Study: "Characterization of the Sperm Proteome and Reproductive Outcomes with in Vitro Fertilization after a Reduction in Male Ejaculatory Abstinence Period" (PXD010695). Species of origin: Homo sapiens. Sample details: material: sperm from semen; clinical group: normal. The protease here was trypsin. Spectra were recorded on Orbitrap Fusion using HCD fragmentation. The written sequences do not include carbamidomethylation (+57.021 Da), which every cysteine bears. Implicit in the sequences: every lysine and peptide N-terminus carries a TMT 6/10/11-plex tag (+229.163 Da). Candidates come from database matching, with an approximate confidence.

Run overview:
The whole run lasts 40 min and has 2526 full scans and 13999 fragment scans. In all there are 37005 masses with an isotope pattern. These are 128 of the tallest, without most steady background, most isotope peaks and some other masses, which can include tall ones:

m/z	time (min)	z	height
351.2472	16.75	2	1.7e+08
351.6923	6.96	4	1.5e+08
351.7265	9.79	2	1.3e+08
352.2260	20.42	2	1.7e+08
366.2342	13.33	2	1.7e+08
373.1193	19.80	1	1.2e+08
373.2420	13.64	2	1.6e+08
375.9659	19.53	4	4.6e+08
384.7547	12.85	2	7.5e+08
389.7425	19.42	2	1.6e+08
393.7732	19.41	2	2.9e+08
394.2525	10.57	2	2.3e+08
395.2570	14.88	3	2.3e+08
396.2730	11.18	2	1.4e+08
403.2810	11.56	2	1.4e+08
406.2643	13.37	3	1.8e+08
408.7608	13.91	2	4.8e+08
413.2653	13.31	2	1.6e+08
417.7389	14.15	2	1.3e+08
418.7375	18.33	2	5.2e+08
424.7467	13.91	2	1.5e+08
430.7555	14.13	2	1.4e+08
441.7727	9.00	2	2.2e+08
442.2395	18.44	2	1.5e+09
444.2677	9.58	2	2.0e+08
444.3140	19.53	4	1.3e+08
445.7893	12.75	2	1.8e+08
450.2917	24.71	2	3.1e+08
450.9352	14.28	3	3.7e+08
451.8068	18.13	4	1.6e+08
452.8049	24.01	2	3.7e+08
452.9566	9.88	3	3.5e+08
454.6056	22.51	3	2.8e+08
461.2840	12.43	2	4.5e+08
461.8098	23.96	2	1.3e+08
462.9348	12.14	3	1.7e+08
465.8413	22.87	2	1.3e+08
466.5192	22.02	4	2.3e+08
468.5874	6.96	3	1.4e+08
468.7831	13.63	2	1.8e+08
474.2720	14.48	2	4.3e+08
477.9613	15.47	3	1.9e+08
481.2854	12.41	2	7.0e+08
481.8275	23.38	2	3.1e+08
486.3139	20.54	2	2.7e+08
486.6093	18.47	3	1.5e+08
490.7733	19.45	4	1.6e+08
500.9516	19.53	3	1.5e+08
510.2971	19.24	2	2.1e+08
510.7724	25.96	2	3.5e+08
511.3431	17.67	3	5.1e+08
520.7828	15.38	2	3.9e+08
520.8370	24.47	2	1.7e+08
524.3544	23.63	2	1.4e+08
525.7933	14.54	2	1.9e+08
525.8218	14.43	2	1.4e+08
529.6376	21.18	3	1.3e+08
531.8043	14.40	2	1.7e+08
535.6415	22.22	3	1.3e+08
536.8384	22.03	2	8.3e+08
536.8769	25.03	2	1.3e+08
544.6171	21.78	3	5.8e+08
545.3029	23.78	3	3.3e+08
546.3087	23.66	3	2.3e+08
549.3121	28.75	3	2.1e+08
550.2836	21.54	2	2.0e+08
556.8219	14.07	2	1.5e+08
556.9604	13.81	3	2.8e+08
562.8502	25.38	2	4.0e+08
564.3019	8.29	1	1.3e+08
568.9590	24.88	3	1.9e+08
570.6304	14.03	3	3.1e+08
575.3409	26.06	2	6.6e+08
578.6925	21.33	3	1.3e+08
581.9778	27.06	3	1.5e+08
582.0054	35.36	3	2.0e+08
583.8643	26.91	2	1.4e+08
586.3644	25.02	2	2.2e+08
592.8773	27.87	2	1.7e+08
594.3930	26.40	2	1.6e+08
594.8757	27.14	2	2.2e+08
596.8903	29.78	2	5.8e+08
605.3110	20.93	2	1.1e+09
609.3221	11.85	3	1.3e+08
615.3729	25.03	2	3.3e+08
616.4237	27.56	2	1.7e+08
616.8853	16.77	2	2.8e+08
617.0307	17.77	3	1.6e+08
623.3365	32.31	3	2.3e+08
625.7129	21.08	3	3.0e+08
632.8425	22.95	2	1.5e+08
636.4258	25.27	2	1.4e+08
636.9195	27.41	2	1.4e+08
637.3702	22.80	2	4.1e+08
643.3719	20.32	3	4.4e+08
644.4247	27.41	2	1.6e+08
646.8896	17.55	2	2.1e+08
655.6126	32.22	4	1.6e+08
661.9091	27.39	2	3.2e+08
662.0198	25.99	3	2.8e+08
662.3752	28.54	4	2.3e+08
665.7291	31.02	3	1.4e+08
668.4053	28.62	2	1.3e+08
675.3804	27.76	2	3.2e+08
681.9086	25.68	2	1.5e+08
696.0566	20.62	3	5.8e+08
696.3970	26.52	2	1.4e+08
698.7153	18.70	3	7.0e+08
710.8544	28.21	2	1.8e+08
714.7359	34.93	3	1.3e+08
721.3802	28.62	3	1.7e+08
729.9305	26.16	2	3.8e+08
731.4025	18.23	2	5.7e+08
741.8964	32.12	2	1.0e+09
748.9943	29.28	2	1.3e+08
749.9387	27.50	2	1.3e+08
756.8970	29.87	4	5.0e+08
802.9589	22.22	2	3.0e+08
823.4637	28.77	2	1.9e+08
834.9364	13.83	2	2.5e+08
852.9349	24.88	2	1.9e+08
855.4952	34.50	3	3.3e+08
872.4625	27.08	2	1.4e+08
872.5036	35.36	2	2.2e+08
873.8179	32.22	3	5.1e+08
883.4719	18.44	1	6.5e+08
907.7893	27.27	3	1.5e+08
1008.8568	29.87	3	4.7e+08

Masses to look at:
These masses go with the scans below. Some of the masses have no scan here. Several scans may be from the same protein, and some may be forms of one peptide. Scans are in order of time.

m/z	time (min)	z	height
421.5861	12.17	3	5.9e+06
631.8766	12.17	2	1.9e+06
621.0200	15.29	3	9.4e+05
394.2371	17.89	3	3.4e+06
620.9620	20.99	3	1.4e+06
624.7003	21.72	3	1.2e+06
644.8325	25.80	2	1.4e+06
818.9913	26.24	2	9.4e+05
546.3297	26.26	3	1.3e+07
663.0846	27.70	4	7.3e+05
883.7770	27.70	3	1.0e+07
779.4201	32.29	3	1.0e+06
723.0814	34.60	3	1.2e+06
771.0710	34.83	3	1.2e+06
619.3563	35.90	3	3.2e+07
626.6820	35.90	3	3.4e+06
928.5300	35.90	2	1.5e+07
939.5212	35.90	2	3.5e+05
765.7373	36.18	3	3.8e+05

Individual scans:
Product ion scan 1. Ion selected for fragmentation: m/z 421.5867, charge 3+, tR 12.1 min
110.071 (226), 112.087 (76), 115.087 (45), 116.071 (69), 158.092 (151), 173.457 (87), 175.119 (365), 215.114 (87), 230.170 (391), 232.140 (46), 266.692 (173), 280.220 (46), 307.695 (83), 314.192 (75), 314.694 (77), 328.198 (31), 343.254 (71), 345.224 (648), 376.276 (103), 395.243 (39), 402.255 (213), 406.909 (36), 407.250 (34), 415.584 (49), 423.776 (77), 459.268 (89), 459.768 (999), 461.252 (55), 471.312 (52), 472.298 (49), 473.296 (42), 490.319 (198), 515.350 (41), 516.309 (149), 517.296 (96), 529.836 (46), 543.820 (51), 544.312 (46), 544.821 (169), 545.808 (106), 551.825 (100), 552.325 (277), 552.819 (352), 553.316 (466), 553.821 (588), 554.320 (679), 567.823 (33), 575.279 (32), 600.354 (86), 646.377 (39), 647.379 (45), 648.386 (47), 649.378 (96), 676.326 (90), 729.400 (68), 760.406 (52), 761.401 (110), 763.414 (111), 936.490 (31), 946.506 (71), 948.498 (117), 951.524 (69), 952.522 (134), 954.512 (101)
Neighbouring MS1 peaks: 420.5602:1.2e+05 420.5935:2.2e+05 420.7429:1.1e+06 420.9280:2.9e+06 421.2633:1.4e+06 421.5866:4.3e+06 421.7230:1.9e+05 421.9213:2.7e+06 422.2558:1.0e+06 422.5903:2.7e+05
Peptide: KTDDLGR (confidence 0.99)
Protein: Ciliary microtubule inner protein 4 (CIMIP4, O43247)
Interpreted peaks: 112.087 imm. R-17, 158.092 y1-17, 175.119 y1, 215.114 y2-17, 230.170 whole tag, 232.140 y2, 328.198 y3-17, 345.224 y3, 402.255 b3(2+), 415.584 p-18(3+), 459.768 b4(2+), 516.309 b5(2+), 544.821 b6(2+), 575.279 y5, 676.326 y6

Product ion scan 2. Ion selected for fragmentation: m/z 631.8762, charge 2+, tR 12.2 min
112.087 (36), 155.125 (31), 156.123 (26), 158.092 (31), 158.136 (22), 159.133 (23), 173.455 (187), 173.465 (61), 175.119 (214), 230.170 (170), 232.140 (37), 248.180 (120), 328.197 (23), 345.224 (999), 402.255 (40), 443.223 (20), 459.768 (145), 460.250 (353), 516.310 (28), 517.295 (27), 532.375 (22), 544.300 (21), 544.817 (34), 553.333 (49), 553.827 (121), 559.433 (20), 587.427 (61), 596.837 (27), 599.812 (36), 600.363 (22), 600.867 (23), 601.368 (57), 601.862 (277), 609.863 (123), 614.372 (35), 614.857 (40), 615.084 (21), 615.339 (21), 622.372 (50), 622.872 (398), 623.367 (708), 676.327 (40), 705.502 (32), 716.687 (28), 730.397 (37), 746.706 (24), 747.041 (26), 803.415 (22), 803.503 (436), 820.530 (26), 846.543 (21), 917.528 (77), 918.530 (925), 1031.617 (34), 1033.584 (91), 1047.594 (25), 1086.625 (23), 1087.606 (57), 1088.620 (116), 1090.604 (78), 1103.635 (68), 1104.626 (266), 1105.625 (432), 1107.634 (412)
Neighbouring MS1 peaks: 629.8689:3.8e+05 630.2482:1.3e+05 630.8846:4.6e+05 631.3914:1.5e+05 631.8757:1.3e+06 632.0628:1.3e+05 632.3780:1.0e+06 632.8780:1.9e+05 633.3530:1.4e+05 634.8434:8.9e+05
Same neutral mass as scan 1, in a different charge state and at about the same time. Recurring here: scan 1's b4(2+), b5(2+), b6(2+), y1, y2, y3 and y6.
Peptide: KTDDLGR (confidence 0.99)
Protein: Ciliary microtubule inner protein 4 (CIMIP4, O43247)
Interpreted peaks: 112.087 imm. R-17, 158.092 y1-17, 175.119 y1, 230.170 whole tag, 232.140 y2, 328.197 y3-17, 345.224 y3, 443.223 y4-17, 459.768 b4(2+), 460.250 y4, 516.310 b5(2+), 544.817 b6(2+), 559.433 a1, 587.427 b1, 622.872 p-18(2+), 623.367 p-17(2+), 676.327 y6, 803.503 b3, 918.530 b4, 1031.617 b5

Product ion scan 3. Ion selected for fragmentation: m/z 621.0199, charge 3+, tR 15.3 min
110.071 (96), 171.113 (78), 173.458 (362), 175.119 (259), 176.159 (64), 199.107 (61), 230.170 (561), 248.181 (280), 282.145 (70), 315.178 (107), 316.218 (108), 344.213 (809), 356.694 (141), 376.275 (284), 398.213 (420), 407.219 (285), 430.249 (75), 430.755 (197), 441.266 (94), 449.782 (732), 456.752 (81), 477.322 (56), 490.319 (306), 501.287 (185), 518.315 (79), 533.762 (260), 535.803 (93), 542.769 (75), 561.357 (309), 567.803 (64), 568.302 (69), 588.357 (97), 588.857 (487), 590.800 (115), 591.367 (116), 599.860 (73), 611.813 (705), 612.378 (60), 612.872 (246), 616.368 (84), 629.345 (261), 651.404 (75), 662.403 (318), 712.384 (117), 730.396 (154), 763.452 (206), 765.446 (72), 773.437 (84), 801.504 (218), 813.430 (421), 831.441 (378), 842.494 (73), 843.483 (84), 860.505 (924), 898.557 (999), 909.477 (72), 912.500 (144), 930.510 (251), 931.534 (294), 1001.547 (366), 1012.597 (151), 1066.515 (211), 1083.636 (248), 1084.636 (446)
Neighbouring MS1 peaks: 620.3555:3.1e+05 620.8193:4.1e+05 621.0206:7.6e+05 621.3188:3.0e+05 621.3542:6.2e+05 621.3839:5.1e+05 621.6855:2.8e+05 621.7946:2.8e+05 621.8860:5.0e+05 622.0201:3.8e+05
Peptide: EAAQTTVAPTTANK (confidence 0.99)
Protein: Sulfhydryl oxidase 1 (QSOX1, O00391)
Interpreted peaks: 230.170 whole tag, 376.275 y1, 430.249 b2, 430.755 y6(2+), 490.319 y2, 501.287 b3, 561.357 y3, 629.345 b4, 662.403 y4, 712.384 b5-18, 730.396 b5, 763.452 y5, 813.430 b6-18, 831.441 b6, 842.494 y6-18, 843.483 y6-17, 860.505 y6, 912.500 b7-18, 930.510 b7, 931.534 y7, 1001.547 b8, 1012.597 y8-18
Likely also present: NPPINTK, charge 2, m/z 621.39; its peaks: 441.266 b2, 477.322 y2, 591.367 y3, 651.404 b4, 765.446 b5, 801.504 y5, 898.557 y6

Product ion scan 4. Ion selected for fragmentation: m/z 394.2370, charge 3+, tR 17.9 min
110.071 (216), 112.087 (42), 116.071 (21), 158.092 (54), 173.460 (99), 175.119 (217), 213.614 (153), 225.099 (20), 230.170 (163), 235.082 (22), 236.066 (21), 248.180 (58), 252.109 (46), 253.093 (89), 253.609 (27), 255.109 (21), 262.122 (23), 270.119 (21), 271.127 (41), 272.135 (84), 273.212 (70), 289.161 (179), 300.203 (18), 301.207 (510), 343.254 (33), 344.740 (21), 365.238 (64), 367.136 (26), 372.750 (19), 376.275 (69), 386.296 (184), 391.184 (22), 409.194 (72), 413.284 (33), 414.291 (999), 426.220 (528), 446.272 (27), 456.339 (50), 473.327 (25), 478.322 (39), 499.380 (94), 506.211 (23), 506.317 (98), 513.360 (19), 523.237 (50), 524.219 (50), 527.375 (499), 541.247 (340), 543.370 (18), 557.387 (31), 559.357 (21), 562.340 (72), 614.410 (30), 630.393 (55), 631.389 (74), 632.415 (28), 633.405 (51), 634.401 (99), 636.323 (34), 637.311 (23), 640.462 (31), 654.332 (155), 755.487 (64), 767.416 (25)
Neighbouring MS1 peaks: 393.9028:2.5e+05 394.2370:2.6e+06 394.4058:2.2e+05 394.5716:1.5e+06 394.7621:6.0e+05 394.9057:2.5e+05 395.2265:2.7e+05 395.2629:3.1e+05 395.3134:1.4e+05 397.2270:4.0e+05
Peptide: ALLLDHNR (confidence 0.99)
Protein: Leucine-rich repeat-containing protein 26 (LRRC26, Q2I0M4)
Interpreted peaks: 110.071 imm. H, 112.087 imm. R-17, 158.092 y1-17, 175.119 y1, 213.614 y3(2+), 225.099 int. DH-28, 230.170 whole tag, 252.109 int. HN, 253.093 int. DH, 262.122 y4-18(2+), 271.127 y4(2+), 272.135 y2-17, 273.212 a1, 289.161 y2, 301.207 b1, 367.136 int. DHN, 386.296 a2, 409.194 y3-17, 414.291 b2, 426.220 y3, 499.380 a3, 523.237 y4-18, 524.219 y4-17, 527.375 b3, 541.247 y4, 636.323 y5-18, 637.311 y5-17, 640.462 b4, 654.332 y5, 755.487 b5, 767.416 y6

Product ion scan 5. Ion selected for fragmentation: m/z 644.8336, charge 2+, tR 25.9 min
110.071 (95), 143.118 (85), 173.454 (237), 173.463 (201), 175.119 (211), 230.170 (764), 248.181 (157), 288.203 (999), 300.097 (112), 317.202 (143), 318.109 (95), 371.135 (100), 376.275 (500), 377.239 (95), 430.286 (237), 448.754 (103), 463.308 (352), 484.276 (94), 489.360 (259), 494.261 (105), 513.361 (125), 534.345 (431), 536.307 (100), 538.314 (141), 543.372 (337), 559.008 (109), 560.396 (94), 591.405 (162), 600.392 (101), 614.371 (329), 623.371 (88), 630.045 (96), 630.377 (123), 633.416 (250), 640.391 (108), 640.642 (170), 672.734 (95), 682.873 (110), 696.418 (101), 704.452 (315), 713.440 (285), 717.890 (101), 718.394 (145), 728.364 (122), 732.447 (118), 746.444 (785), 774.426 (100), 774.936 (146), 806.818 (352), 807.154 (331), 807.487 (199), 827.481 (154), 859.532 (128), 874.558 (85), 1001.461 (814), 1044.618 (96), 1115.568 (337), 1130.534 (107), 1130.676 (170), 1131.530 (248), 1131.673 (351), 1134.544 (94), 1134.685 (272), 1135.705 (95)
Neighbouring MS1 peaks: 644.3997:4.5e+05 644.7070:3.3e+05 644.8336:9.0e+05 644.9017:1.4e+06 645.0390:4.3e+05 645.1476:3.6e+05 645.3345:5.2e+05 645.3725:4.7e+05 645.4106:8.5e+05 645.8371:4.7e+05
Peptide: FMGYTGDLR (confidence 0.98)
Protein: 1-phosphatidylinositol 3-phosphate 5-kinase (PIKFYVE, Q9Y2I7)
Interpreted peaks: 175.119 y1, 230.170 whole tag, 288.203 y2, 377.239 b1, 728.364 b4, 1001.461 b7
Likely also present: VDVAVNCAGIAVASK, charge 3, m/z 644.71; its peaks: 376.275 y1, 463.308 y2, 534.345 y3, 614.371 b4, 633.416 y4, 704.452 y5, 713.440 b5, 827.481 b6, 874.558 y7, 1115.568 b9

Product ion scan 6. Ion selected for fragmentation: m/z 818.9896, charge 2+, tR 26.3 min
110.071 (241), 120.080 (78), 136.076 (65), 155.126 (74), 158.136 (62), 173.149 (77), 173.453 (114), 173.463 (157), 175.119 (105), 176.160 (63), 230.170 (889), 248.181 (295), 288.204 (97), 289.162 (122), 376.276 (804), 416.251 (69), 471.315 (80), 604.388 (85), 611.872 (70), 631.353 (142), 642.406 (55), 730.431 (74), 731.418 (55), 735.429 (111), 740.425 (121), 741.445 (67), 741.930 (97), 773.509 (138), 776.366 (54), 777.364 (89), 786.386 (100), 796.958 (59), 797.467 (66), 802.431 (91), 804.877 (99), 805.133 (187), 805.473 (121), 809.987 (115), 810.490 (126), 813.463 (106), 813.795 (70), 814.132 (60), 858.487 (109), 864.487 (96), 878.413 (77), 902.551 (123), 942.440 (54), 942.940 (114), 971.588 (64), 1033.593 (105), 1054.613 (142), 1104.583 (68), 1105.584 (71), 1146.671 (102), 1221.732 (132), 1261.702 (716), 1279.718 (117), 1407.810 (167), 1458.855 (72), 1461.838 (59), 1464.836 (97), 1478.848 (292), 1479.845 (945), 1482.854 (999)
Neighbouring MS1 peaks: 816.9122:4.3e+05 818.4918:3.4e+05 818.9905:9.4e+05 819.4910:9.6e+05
Peptide: WKEMLDK (confidence 0.99)
Protein: Tektin-2 (TEKT2, Q9UIF3)
Interpreted peaks: 230.170 whole tag, 376.276 y1, 416.251 b1, 604.388 y3, 631.353 b6(2+), 735.429 y4, 773.509 b2, 809.987 p-18(2+), 810.490 p-18(2+) M+1, 902.551 b3, 1033.593 b4, 1146.671 b5, 1221.732 y6, 1261.702 b6

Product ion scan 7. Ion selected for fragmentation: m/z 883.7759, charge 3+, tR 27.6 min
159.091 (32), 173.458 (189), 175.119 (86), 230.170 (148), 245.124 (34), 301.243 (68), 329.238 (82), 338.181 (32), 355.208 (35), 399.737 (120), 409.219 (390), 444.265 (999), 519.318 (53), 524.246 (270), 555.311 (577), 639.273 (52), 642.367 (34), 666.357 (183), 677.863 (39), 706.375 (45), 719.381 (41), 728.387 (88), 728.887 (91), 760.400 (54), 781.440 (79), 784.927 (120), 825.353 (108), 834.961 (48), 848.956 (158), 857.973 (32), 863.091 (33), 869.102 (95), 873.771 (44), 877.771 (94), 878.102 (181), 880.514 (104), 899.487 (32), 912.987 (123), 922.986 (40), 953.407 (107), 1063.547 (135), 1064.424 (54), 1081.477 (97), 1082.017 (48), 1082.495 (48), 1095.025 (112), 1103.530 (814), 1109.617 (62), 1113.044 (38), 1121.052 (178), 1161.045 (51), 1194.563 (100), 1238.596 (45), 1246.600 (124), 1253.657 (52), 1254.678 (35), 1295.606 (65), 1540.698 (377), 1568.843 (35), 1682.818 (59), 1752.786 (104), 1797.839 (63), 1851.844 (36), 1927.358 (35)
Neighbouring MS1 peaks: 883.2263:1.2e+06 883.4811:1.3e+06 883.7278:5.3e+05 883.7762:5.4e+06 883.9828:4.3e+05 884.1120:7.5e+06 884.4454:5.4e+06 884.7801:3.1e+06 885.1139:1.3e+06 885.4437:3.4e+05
Peptide: VDPTRVPDGSTTLQQWDDFSR (confidence 0.99)
Protein: Tektin-2 (TEKT2, Q9UIF3)
Interpreted peaks: 159.091 imm. W, 175.119 y1, 230.170 whole tag, 245.124 y2-17, 301.243 a1, 329.238 b1, 355.208 int. PTR, 399.737 b5(2+), 409.219 y3, 444.265 b2, 524.246 y4, 555.311 b8(2+), 639.273 y5, 642.367 b4, 666.357 int. PTRVPD, 677.863 b11(2+), 719.381 b12-18(2+), 728.387 b12(2+), 728.887 b12(2+) M+1, 781.440 b5-17, 784.927 b13(2+), 825.353 y6, 848.956 b14(2+), 877.771 p-18(3+), 878.102 p-17(3+), 880.514 b6-17, 912.987 b15(2+), 953.407 y7, 1063.547 b17(2+), 1081.477 y8, 1095.025 y19-17(2+), 1103.530 y19(2+), 1109.617 b8, 1121.052 b18(2+), 1161.045 y20(2+), 1194.563 y9, 1253.657 b10, 1295.606 y10, 1540.698 y13, 1568.843 b13, 1752.786 y15, 1851.844 y16

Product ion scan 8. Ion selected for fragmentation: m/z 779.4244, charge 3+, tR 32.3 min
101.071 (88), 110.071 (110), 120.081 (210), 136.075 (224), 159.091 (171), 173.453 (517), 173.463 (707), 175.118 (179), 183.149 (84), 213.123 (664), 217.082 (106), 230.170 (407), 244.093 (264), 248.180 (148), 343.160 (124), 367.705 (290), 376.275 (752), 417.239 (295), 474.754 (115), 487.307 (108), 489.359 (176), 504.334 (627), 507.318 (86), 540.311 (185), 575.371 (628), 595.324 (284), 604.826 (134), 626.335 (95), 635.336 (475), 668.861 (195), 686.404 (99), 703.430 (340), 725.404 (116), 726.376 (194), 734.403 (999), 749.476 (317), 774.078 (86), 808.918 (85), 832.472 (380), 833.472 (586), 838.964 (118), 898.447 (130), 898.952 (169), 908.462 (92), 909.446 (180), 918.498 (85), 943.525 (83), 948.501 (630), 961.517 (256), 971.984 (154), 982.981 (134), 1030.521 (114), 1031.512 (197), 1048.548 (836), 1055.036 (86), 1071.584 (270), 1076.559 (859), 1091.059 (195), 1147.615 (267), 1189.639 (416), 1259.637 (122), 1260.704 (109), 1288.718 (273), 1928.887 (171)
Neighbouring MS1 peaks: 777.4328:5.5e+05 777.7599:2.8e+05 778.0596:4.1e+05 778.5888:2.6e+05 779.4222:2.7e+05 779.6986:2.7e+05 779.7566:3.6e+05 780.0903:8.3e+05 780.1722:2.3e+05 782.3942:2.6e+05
Peptide: FGSNVVDQLVSEEQAQK (confidence 0.99)
Protein: Ciliary microtubule inner protein 4 (CIMIP4, O43247)
Interpreted peaks: 101.071 imm. Q, 120.081 imm. F, 217.082 int. SE, 230.170 whole tag, 244.093 int. DQ, 343.160 int. VDQ, 376.275 y1, 487.307 y2-17, 504.334 y2, 575.371 y3, 635.336 b4, 686.404 y4-17, 703.430 y4, 734.403 b5, 832.472 y5, 833.472 b6, 948.501 b7, 961.517 y6, 1031.512 y7-17, 1048.548 y7, 1076.559 b8, 1147.615 y8, 1189.639 b9, 1260.704 y9, 1288.718 b10

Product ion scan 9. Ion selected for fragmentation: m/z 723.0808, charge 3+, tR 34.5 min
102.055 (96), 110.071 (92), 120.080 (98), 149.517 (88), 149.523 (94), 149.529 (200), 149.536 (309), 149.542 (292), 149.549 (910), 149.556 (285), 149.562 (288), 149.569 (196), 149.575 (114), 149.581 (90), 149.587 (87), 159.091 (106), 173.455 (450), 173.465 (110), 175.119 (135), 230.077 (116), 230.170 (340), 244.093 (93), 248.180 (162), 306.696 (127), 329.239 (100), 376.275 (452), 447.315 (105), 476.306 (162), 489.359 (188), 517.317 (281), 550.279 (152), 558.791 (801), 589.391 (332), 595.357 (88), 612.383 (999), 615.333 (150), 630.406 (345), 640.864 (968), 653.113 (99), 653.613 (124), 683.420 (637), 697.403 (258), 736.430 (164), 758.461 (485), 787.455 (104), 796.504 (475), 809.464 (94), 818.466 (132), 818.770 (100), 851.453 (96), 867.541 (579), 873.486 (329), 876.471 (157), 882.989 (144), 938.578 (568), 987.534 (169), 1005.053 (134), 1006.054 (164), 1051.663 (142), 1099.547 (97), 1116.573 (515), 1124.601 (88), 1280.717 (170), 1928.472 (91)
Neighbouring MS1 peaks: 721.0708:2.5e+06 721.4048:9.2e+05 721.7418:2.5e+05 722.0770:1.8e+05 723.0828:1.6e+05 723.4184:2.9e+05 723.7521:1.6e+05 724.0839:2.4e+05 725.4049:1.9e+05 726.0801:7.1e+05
Peptide: SLSLQDNELAALAPGLLGR (confidence 0.99)
Protein: Leucine-rich repeat-containing protein 26 (LRRC26, Q2I0M4)
Interpreted peaks: 102.055 imm. E, 175.119 y1, 230.170 whole tag, 306.696 y6(2+), 517.317 b3, 595.357 y6-17, 612.383 y6, 630.406 b4, 683.420 y7, 758.461 b5, 796.504 y8, 867.541 y9, 873.486 b6, 938.578 y10, 987.534 b7, 1051.663 y11, 1099.547 b8-17, 1116.573 b8

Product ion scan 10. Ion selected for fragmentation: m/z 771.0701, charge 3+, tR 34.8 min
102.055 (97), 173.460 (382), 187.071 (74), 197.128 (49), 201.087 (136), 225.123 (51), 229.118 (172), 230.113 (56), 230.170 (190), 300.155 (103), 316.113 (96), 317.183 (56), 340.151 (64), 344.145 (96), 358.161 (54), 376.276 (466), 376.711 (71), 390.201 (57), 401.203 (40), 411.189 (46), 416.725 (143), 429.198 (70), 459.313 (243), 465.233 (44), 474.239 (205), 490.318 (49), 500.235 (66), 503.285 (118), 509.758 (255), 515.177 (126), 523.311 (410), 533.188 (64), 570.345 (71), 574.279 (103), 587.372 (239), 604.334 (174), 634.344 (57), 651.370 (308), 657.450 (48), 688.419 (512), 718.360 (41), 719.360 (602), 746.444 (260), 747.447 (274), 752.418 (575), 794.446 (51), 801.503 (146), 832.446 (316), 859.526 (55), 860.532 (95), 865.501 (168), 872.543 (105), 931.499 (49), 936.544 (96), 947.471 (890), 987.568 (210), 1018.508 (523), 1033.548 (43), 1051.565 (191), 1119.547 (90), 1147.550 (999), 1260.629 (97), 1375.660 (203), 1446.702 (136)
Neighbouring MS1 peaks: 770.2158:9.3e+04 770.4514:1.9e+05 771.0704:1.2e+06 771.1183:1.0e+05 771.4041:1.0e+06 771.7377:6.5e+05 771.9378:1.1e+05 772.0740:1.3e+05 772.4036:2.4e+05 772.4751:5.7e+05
Peptide: CLTDLDAEIDALTQM[Oxidation]K (confidence 0.99)
Protein: Tektin-2 (TEKT2, Q9UIF3)
Interpreted peaks: 102.055 imm. E, 187.071 int. DA, 201.087 int. AE, 229.118 int. DL, 230.113 int. TQ, 230.170 whole tag, 300.155 int. LDA, 316.113 int. DAE, 340.151 int. EID-18, 344.145 int. DLD, 358.161 int. EID, 376.276 y1, 376.711 y4(2+), 390.201 b1, 401.203 int. DALT, 429.198 int. LDAE, 459.313 y2-64, 503.285 b2, 523.311 y2, 587.372 y3-64, 604.334 b3, 634.344 y3-17, 651.370 y3, 688.419 y4-64, 719.360 b4, 752.418 y4, 801.503 y5-64, 832.446 b5, 865.501 y5, 872.543 y6-64, 936.544 y6, 947.471 b6, 987.568 y7-64, 1018.508 b7, 1033.548 y7-18, 1051.565 y7, 1147.550 b8, 1260.629 b9, 1375.660 b10, 1446.702 b11

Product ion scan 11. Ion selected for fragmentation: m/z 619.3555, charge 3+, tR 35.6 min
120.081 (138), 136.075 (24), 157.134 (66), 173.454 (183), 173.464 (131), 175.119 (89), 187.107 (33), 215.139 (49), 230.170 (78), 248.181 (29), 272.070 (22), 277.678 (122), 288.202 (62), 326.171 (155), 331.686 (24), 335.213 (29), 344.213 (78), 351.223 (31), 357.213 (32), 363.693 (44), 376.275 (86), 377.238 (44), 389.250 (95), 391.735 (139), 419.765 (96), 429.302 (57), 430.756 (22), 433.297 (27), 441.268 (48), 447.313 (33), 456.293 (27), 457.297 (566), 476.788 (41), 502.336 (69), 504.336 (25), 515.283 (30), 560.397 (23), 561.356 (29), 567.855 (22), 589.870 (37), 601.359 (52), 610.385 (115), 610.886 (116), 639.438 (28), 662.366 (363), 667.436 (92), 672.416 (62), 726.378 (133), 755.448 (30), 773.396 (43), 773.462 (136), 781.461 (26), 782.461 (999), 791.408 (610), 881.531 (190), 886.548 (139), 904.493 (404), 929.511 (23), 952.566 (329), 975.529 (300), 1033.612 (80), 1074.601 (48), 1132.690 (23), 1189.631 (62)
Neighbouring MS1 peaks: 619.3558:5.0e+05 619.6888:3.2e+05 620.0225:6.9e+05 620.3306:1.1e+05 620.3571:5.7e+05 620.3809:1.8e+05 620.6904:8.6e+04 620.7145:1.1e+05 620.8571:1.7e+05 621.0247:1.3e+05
Peptide: NLPLDVAIECLTLR (confidence 0.99)
Protein: Tektin-2 (TEKT2, Q9UIF3)
Interpreted peaks: 175.119 y1, 215.139 int. LT, 230.170 whole tag, 288.202 y2, 326.171 int. PLD, 331.686 y5(2+), 344.213 b1, 389.250 y3, 429.302 a2, 457.297 b2, 502.336 y4, 639.438 a4, 662.366 y5, 667.436 b4, 773.396 y6-18, 782.461 b5, 791.408 y6, 881.531 b6, 904.493 y7, 952.566 b7, 975.529 y8, 1074.601 y9, 1189.631 y10

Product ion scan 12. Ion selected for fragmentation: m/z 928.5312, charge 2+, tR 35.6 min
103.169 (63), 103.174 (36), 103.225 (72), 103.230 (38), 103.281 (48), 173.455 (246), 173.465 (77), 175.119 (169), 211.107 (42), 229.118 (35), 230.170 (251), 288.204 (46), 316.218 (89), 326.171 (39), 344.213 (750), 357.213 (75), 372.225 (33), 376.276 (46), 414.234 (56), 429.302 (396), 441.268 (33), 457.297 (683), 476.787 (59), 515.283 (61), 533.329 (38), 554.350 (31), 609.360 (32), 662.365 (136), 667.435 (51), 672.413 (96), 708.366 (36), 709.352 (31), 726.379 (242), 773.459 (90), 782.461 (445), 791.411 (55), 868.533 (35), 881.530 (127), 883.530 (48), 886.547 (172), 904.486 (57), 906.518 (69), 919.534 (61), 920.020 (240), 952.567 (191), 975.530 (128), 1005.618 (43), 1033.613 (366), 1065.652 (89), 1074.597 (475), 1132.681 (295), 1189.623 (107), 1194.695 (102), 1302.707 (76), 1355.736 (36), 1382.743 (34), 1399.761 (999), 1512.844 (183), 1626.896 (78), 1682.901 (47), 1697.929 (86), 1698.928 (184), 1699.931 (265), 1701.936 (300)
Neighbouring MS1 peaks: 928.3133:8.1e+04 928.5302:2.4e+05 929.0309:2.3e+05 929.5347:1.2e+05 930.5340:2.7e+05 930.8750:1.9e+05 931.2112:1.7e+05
The same neutral mass as scan 11, in a different charge state and at about the same time. The peaks in common include that scan's y1, y2, y5, y6, y7, y8, y9 and y10.
Peptide: NLPLDVAIECLTLR (confidence 0.99)
Protein: Tektin-2 (TEKT2, Q9UIF3)
Interpreted peaks: 175.119 y1, 229.118 int. LD, 230.170 whole tag, 288.204 y2, 316.218 a1, 326.171 int. PLD, 344.213 b1, 372.225 y3-17, 429.302 a2, 457.297 b2, 554.350 b3, 609.360 int. PLDVAI, 662.365 y5, 667.435 b4, 782.461 b5, 791.411 y6, 881.530 b6, 904.486 y7, 920.020 p-17(2+), 952.567 b7, 975.530 y8, 1065.652 b8, 1074.597 y9, 1189.623 y10, 1194.695 b9, 1302.707 y11, 1382.743 y12-17, 1399.761 y12, 1512.844 y13

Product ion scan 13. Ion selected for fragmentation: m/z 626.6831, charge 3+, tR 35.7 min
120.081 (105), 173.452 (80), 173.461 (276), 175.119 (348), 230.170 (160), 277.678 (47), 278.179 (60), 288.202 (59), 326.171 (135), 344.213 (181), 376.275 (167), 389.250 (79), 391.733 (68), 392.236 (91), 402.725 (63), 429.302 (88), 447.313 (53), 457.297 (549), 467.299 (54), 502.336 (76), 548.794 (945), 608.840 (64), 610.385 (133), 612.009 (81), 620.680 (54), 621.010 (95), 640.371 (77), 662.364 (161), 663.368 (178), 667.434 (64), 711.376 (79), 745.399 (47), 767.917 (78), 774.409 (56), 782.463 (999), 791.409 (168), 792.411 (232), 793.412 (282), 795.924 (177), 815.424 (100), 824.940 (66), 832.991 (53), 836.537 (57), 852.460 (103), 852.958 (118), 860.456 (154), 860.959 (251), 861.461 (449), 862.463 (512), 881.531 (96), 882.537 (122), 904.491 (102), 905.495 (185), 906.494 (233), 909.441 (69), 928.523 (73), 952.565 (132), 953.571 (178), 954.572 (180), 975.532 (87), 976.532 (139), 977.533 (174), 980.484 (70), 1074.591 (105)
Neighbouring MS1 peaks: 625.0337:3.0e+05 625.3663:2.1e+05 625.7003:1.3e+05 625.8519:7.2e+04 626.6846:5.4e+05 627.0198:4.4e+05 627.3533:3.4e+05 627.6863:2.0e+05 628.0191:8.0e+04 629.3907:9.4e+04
Relative to scan 12, this peptide measures about 21.98 Da heavier. Recurring here: that scan's b2, b4, b5, b6, b7, y1, y2 and y5.
Peptide: NLPLDVAIECLTLR and a sodium ion in place of a proton (+21.982 Da), position not fixed by the fragments (confidence 0.90)
Protein: Tektin-2 (TEKT2, Q9UIF3)
Interpreted peaks: 175.119 y1, 230.170 whole tag, 288.202 y2, 326.171 int. PLD, 344.213 b1, 389.250 y3, 429.302 a2, 457.297 b2, 502.336 y4, 548.794 y9(2+), 620.680 p-18(3+), 621.010 p-17(3+), 662.364 y5, 667.434 b4, 711.376 y12(2+), 767.917 y13(2+), 782.463 b5, 881.531 b6, 909.441 y7-17, 952.565 b7, 980.484 y8-17

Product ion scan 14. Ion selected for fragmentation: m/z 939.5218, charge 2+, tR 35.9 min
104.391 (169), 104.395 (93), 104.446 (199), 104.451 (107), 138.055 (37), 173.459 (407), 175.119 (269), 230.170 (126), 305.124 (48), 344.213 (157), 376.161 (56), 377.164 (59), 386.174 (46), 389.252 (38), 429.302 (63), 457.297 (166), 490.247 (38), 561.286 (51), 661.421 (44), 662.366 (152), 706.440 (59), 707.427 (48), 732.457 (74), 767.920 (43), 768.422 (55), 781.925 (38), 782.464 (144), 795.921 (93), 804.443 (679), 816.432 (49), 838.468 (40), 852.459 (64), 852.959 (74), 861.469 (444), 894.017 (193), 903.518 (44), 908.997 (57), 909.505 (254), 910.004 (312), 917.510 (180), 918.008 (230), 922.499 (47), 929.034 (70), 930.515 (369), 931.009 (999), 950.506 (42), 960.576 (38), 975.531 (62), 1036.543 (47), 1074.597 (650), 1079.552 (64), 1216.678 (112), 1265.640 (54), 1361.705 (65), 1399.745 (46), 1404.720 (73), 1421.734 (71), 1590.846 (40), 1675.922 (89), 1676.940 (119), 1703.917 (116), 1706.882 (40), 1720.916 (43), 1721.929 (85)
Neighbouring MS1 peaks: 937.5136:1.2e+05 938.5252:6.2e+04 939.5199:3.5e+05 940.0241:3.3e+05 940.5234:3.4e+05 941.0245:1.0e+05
The same neutral mass as scan 13, in a different charge state and at about the same time. A modification may sit on another residue here, which would move the fragments between the two sites. The peaks in common include that scan's b1, b2, y1, y3, y5 and y13(2+).
Peptide: NLPLDVAIECLTLR with a sodium ion in place of a proton (+21.982 Da) (unlocalised) (confidence 0.90)
Protein: Tektin-2 (TEKT2, Q9UIF3)
Interpreted peaks: 175.119 y1, 230.170 whole tag, 344.213 b1, 389.252 y3, 429.302 a2, 457.297 b2, 662.366 y5, 767.920 y13(2+), 768.422 y13(2+) M+1, 804.443 b5, 903.518 b6, 930.515 p-18(2+), 931.009 p-17(2+), 975.531 y8, 1074.597 y9, 1216.678 b9, 1404.720 y12-17, 1421.734 y12, 1590.846 b12, 1675.922 a13, 1703.917 b13

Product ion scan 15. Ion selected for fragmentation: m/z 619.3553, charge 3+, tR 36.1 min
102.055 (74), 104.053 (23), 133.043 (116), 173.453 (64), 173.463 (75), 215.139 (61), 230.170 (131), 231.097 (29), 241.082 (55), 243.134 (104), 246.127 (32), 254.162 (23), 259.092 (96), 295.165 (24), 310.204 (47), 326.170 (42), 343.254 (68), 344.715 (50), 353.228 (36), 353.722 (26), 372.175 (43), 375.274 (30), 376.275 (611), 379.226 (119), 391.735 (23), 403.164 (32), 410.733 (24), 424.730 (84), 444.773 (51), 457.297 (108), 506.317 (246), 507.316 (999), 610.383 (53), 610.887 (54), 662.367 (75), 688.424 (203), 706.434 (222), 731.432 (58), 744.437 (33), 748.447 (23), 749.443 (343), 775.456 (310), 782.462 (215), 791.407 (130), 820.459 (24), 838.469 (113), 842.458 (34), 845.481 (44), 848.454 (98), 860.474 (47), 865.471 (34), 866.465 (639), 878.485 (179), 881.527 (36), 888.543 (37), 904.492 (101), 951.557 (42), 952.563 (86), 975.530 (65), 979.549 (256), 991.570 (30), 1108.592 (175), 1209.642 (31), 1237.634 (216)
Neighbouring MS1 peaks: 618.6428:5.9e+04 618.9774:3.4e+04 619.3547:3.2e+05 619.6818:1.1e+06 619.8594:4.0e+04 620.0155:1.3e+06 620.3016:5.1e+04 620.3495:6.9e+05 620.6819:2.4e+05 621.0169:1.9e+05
Same precursor as scan 11. Recurring here: that scan's b2, b5, b6, b7, y5, y6, y7 and y8.
Peptide: NLPLDVAIECLTLR (confidence 0.90)
Protein: Tektin-2 (TEKT2, Q9UIF3)
Interpreted peaks: 102.055 imm. E, 133.043 imm. C(cam), 230.170 whole tag, 457.297 b2, 662.367 y5, 782.462 b5, 791.407 y6, 881.527 b6, 904.492 y7, 952.563 b7, 975.530 y8

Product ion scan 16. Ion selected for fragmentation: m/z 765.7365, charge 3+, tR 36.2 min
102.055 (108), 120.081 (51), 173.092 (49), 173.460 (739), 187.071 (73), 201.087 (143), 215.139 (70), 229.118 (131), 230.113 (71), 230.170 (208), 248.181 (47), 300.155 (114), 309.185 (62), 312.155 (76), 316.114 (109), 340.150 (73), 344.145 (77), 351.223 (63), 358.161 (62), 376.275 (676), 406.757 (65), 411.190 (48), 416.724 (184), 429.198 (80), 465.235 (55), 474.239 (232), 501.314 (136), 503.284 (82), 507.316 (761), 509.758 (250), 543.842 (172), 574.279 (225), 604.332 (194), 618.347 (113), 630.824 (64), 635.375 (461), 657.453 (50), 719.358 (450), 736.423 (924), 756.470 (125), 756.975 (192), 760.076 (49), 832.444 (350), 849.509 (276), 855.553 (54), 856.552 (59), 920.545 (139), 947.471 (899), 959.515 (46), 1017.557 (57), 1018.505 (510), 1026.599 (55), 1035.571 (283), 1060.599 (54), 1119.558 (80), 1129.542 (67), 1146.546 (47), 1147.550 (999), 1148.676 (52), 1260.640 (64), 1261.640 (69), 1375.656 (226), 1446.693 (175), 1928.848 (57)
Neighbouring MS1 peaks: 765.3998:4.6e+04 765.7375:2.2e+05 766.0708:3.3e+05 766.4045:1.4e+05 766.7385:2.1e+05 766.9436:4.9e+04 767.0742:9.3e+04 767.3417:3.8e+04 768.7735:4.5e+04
Against scan 10, this peptide measures about 16.00 Da lighter. The peaks in common include that scan's b5, b6, b7, b8, b9, b10, b11 and y1. Moved by the same mass: that scan's y2 to 507.316, y3 to 635.375, y4 to 736.423, y5 to 849.509, y6 to 920.545.
Peptide: CLTDLDAEIDALTQMK (confidence 0.99)
Protein: Tektin-2 (TEKT2, Q9UIF3)
Interpreted peaks: 102.055 imm. E, 173.092 int. AE-28, 187.071 int. DA, 201.087 int. AE, 215.139 int. LT, 229.118 int. DL, 230.113 int. TQ, 230.170 whole tag, 300.155 int. LDA, 316.114 int. DAE, 340.150 int. EID-18, 344.145 int. DLD, 358.161 int. EID, 376.275 y1, 429.198 int. LDAE, 474.239 int. LTQM, 503.284 b2, 507.316 y2, 604.332 b3, 618.347 y3-17, 635.375 y3, 719.358 b4, 736.423 y4, 832.444 b5, 849.509 y5, 920.545 y6, 947.471 b6, 1017.557 y7-18, 1018.505 b7, 1035.571 y7, 1119.558 a8, 1129.542 b8-18, 1147.550 b8, 1260.640 b9, 1261.640 b9 M+1, 1375.656 b10, 1446.693 b11

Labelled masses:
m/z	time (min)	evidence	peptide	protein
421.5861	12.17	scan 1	KTDDLGR	CIMIP4
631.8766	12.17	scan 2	KTDDLGR	CIMIP4
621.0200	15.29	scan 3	EAAQTTVAPTTANK	QSOX1
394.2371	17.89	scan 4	ALLLDHNR	LRRC26
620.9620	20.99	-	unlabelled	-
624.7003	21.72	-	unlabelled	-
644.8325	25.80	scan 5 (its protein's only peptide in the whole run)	FMGYTGDLR	PIKFYVE (rests on one peptide)
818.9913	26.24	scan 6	WKEMLDK	TEKT2
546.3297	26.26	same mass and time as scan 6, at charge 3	WKEMLDK	TEKT2
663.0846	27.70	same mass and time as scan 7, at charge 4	VDPTRVPDGSTTLQQWDDFSR	TEKT2
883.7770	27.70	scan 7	VDPTRVPDGSTTLQQWDDFSR	TEKT2
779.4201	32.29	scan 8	FGSNVVDQLVSEEQAQK	CIMIP4
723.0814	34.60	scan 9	SLSLQDNELAALAPGLLGR	LRRC26
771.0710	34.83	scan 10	CLTDLDAEIDALTQM[Oxidation]K	TEKT2
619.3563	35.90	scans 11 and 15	NLPLDVAIECLTLR	TEKT2
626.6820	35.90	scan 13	NLPLDVAIECLTLR and a sodium ion in place of a proton (+21.982 Da), position not fixed by the fragments	TEKT2
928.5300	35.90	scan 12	NLPLDVAIECLTLR	TEKT2
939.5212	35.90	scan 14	NLPLDVAIECLTLR and a sodium ion in place of a proton (+21.982 Da), position not fixed by the fragments	TEKT2
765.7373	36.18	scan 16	CLTDLDAEIDALTQMK	TEKT2

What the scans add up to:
- Scans 1, 2 and 8: 2 peptides of Ciliary microtubule inner protein 4 (CIMIP4, O43247). These scans cover residues 150-166 and 244-250 of its 280 residues.
- Scans 4 and 9: 2 peptides of Leucine-rich repeat-containing protein 26 (LRRC26, Q2I0M4). These scans cover residues 75-82 and 171-189 of its 334 residues.
- Scans 6, 7, 10, 11, 12, 13, 14, 15 and 16: 4 peptides of Tektin-2 (TEKT2, Q9UIF3). These scans cover residues 74-96, 107-120 and 203-223 of its 430 residues.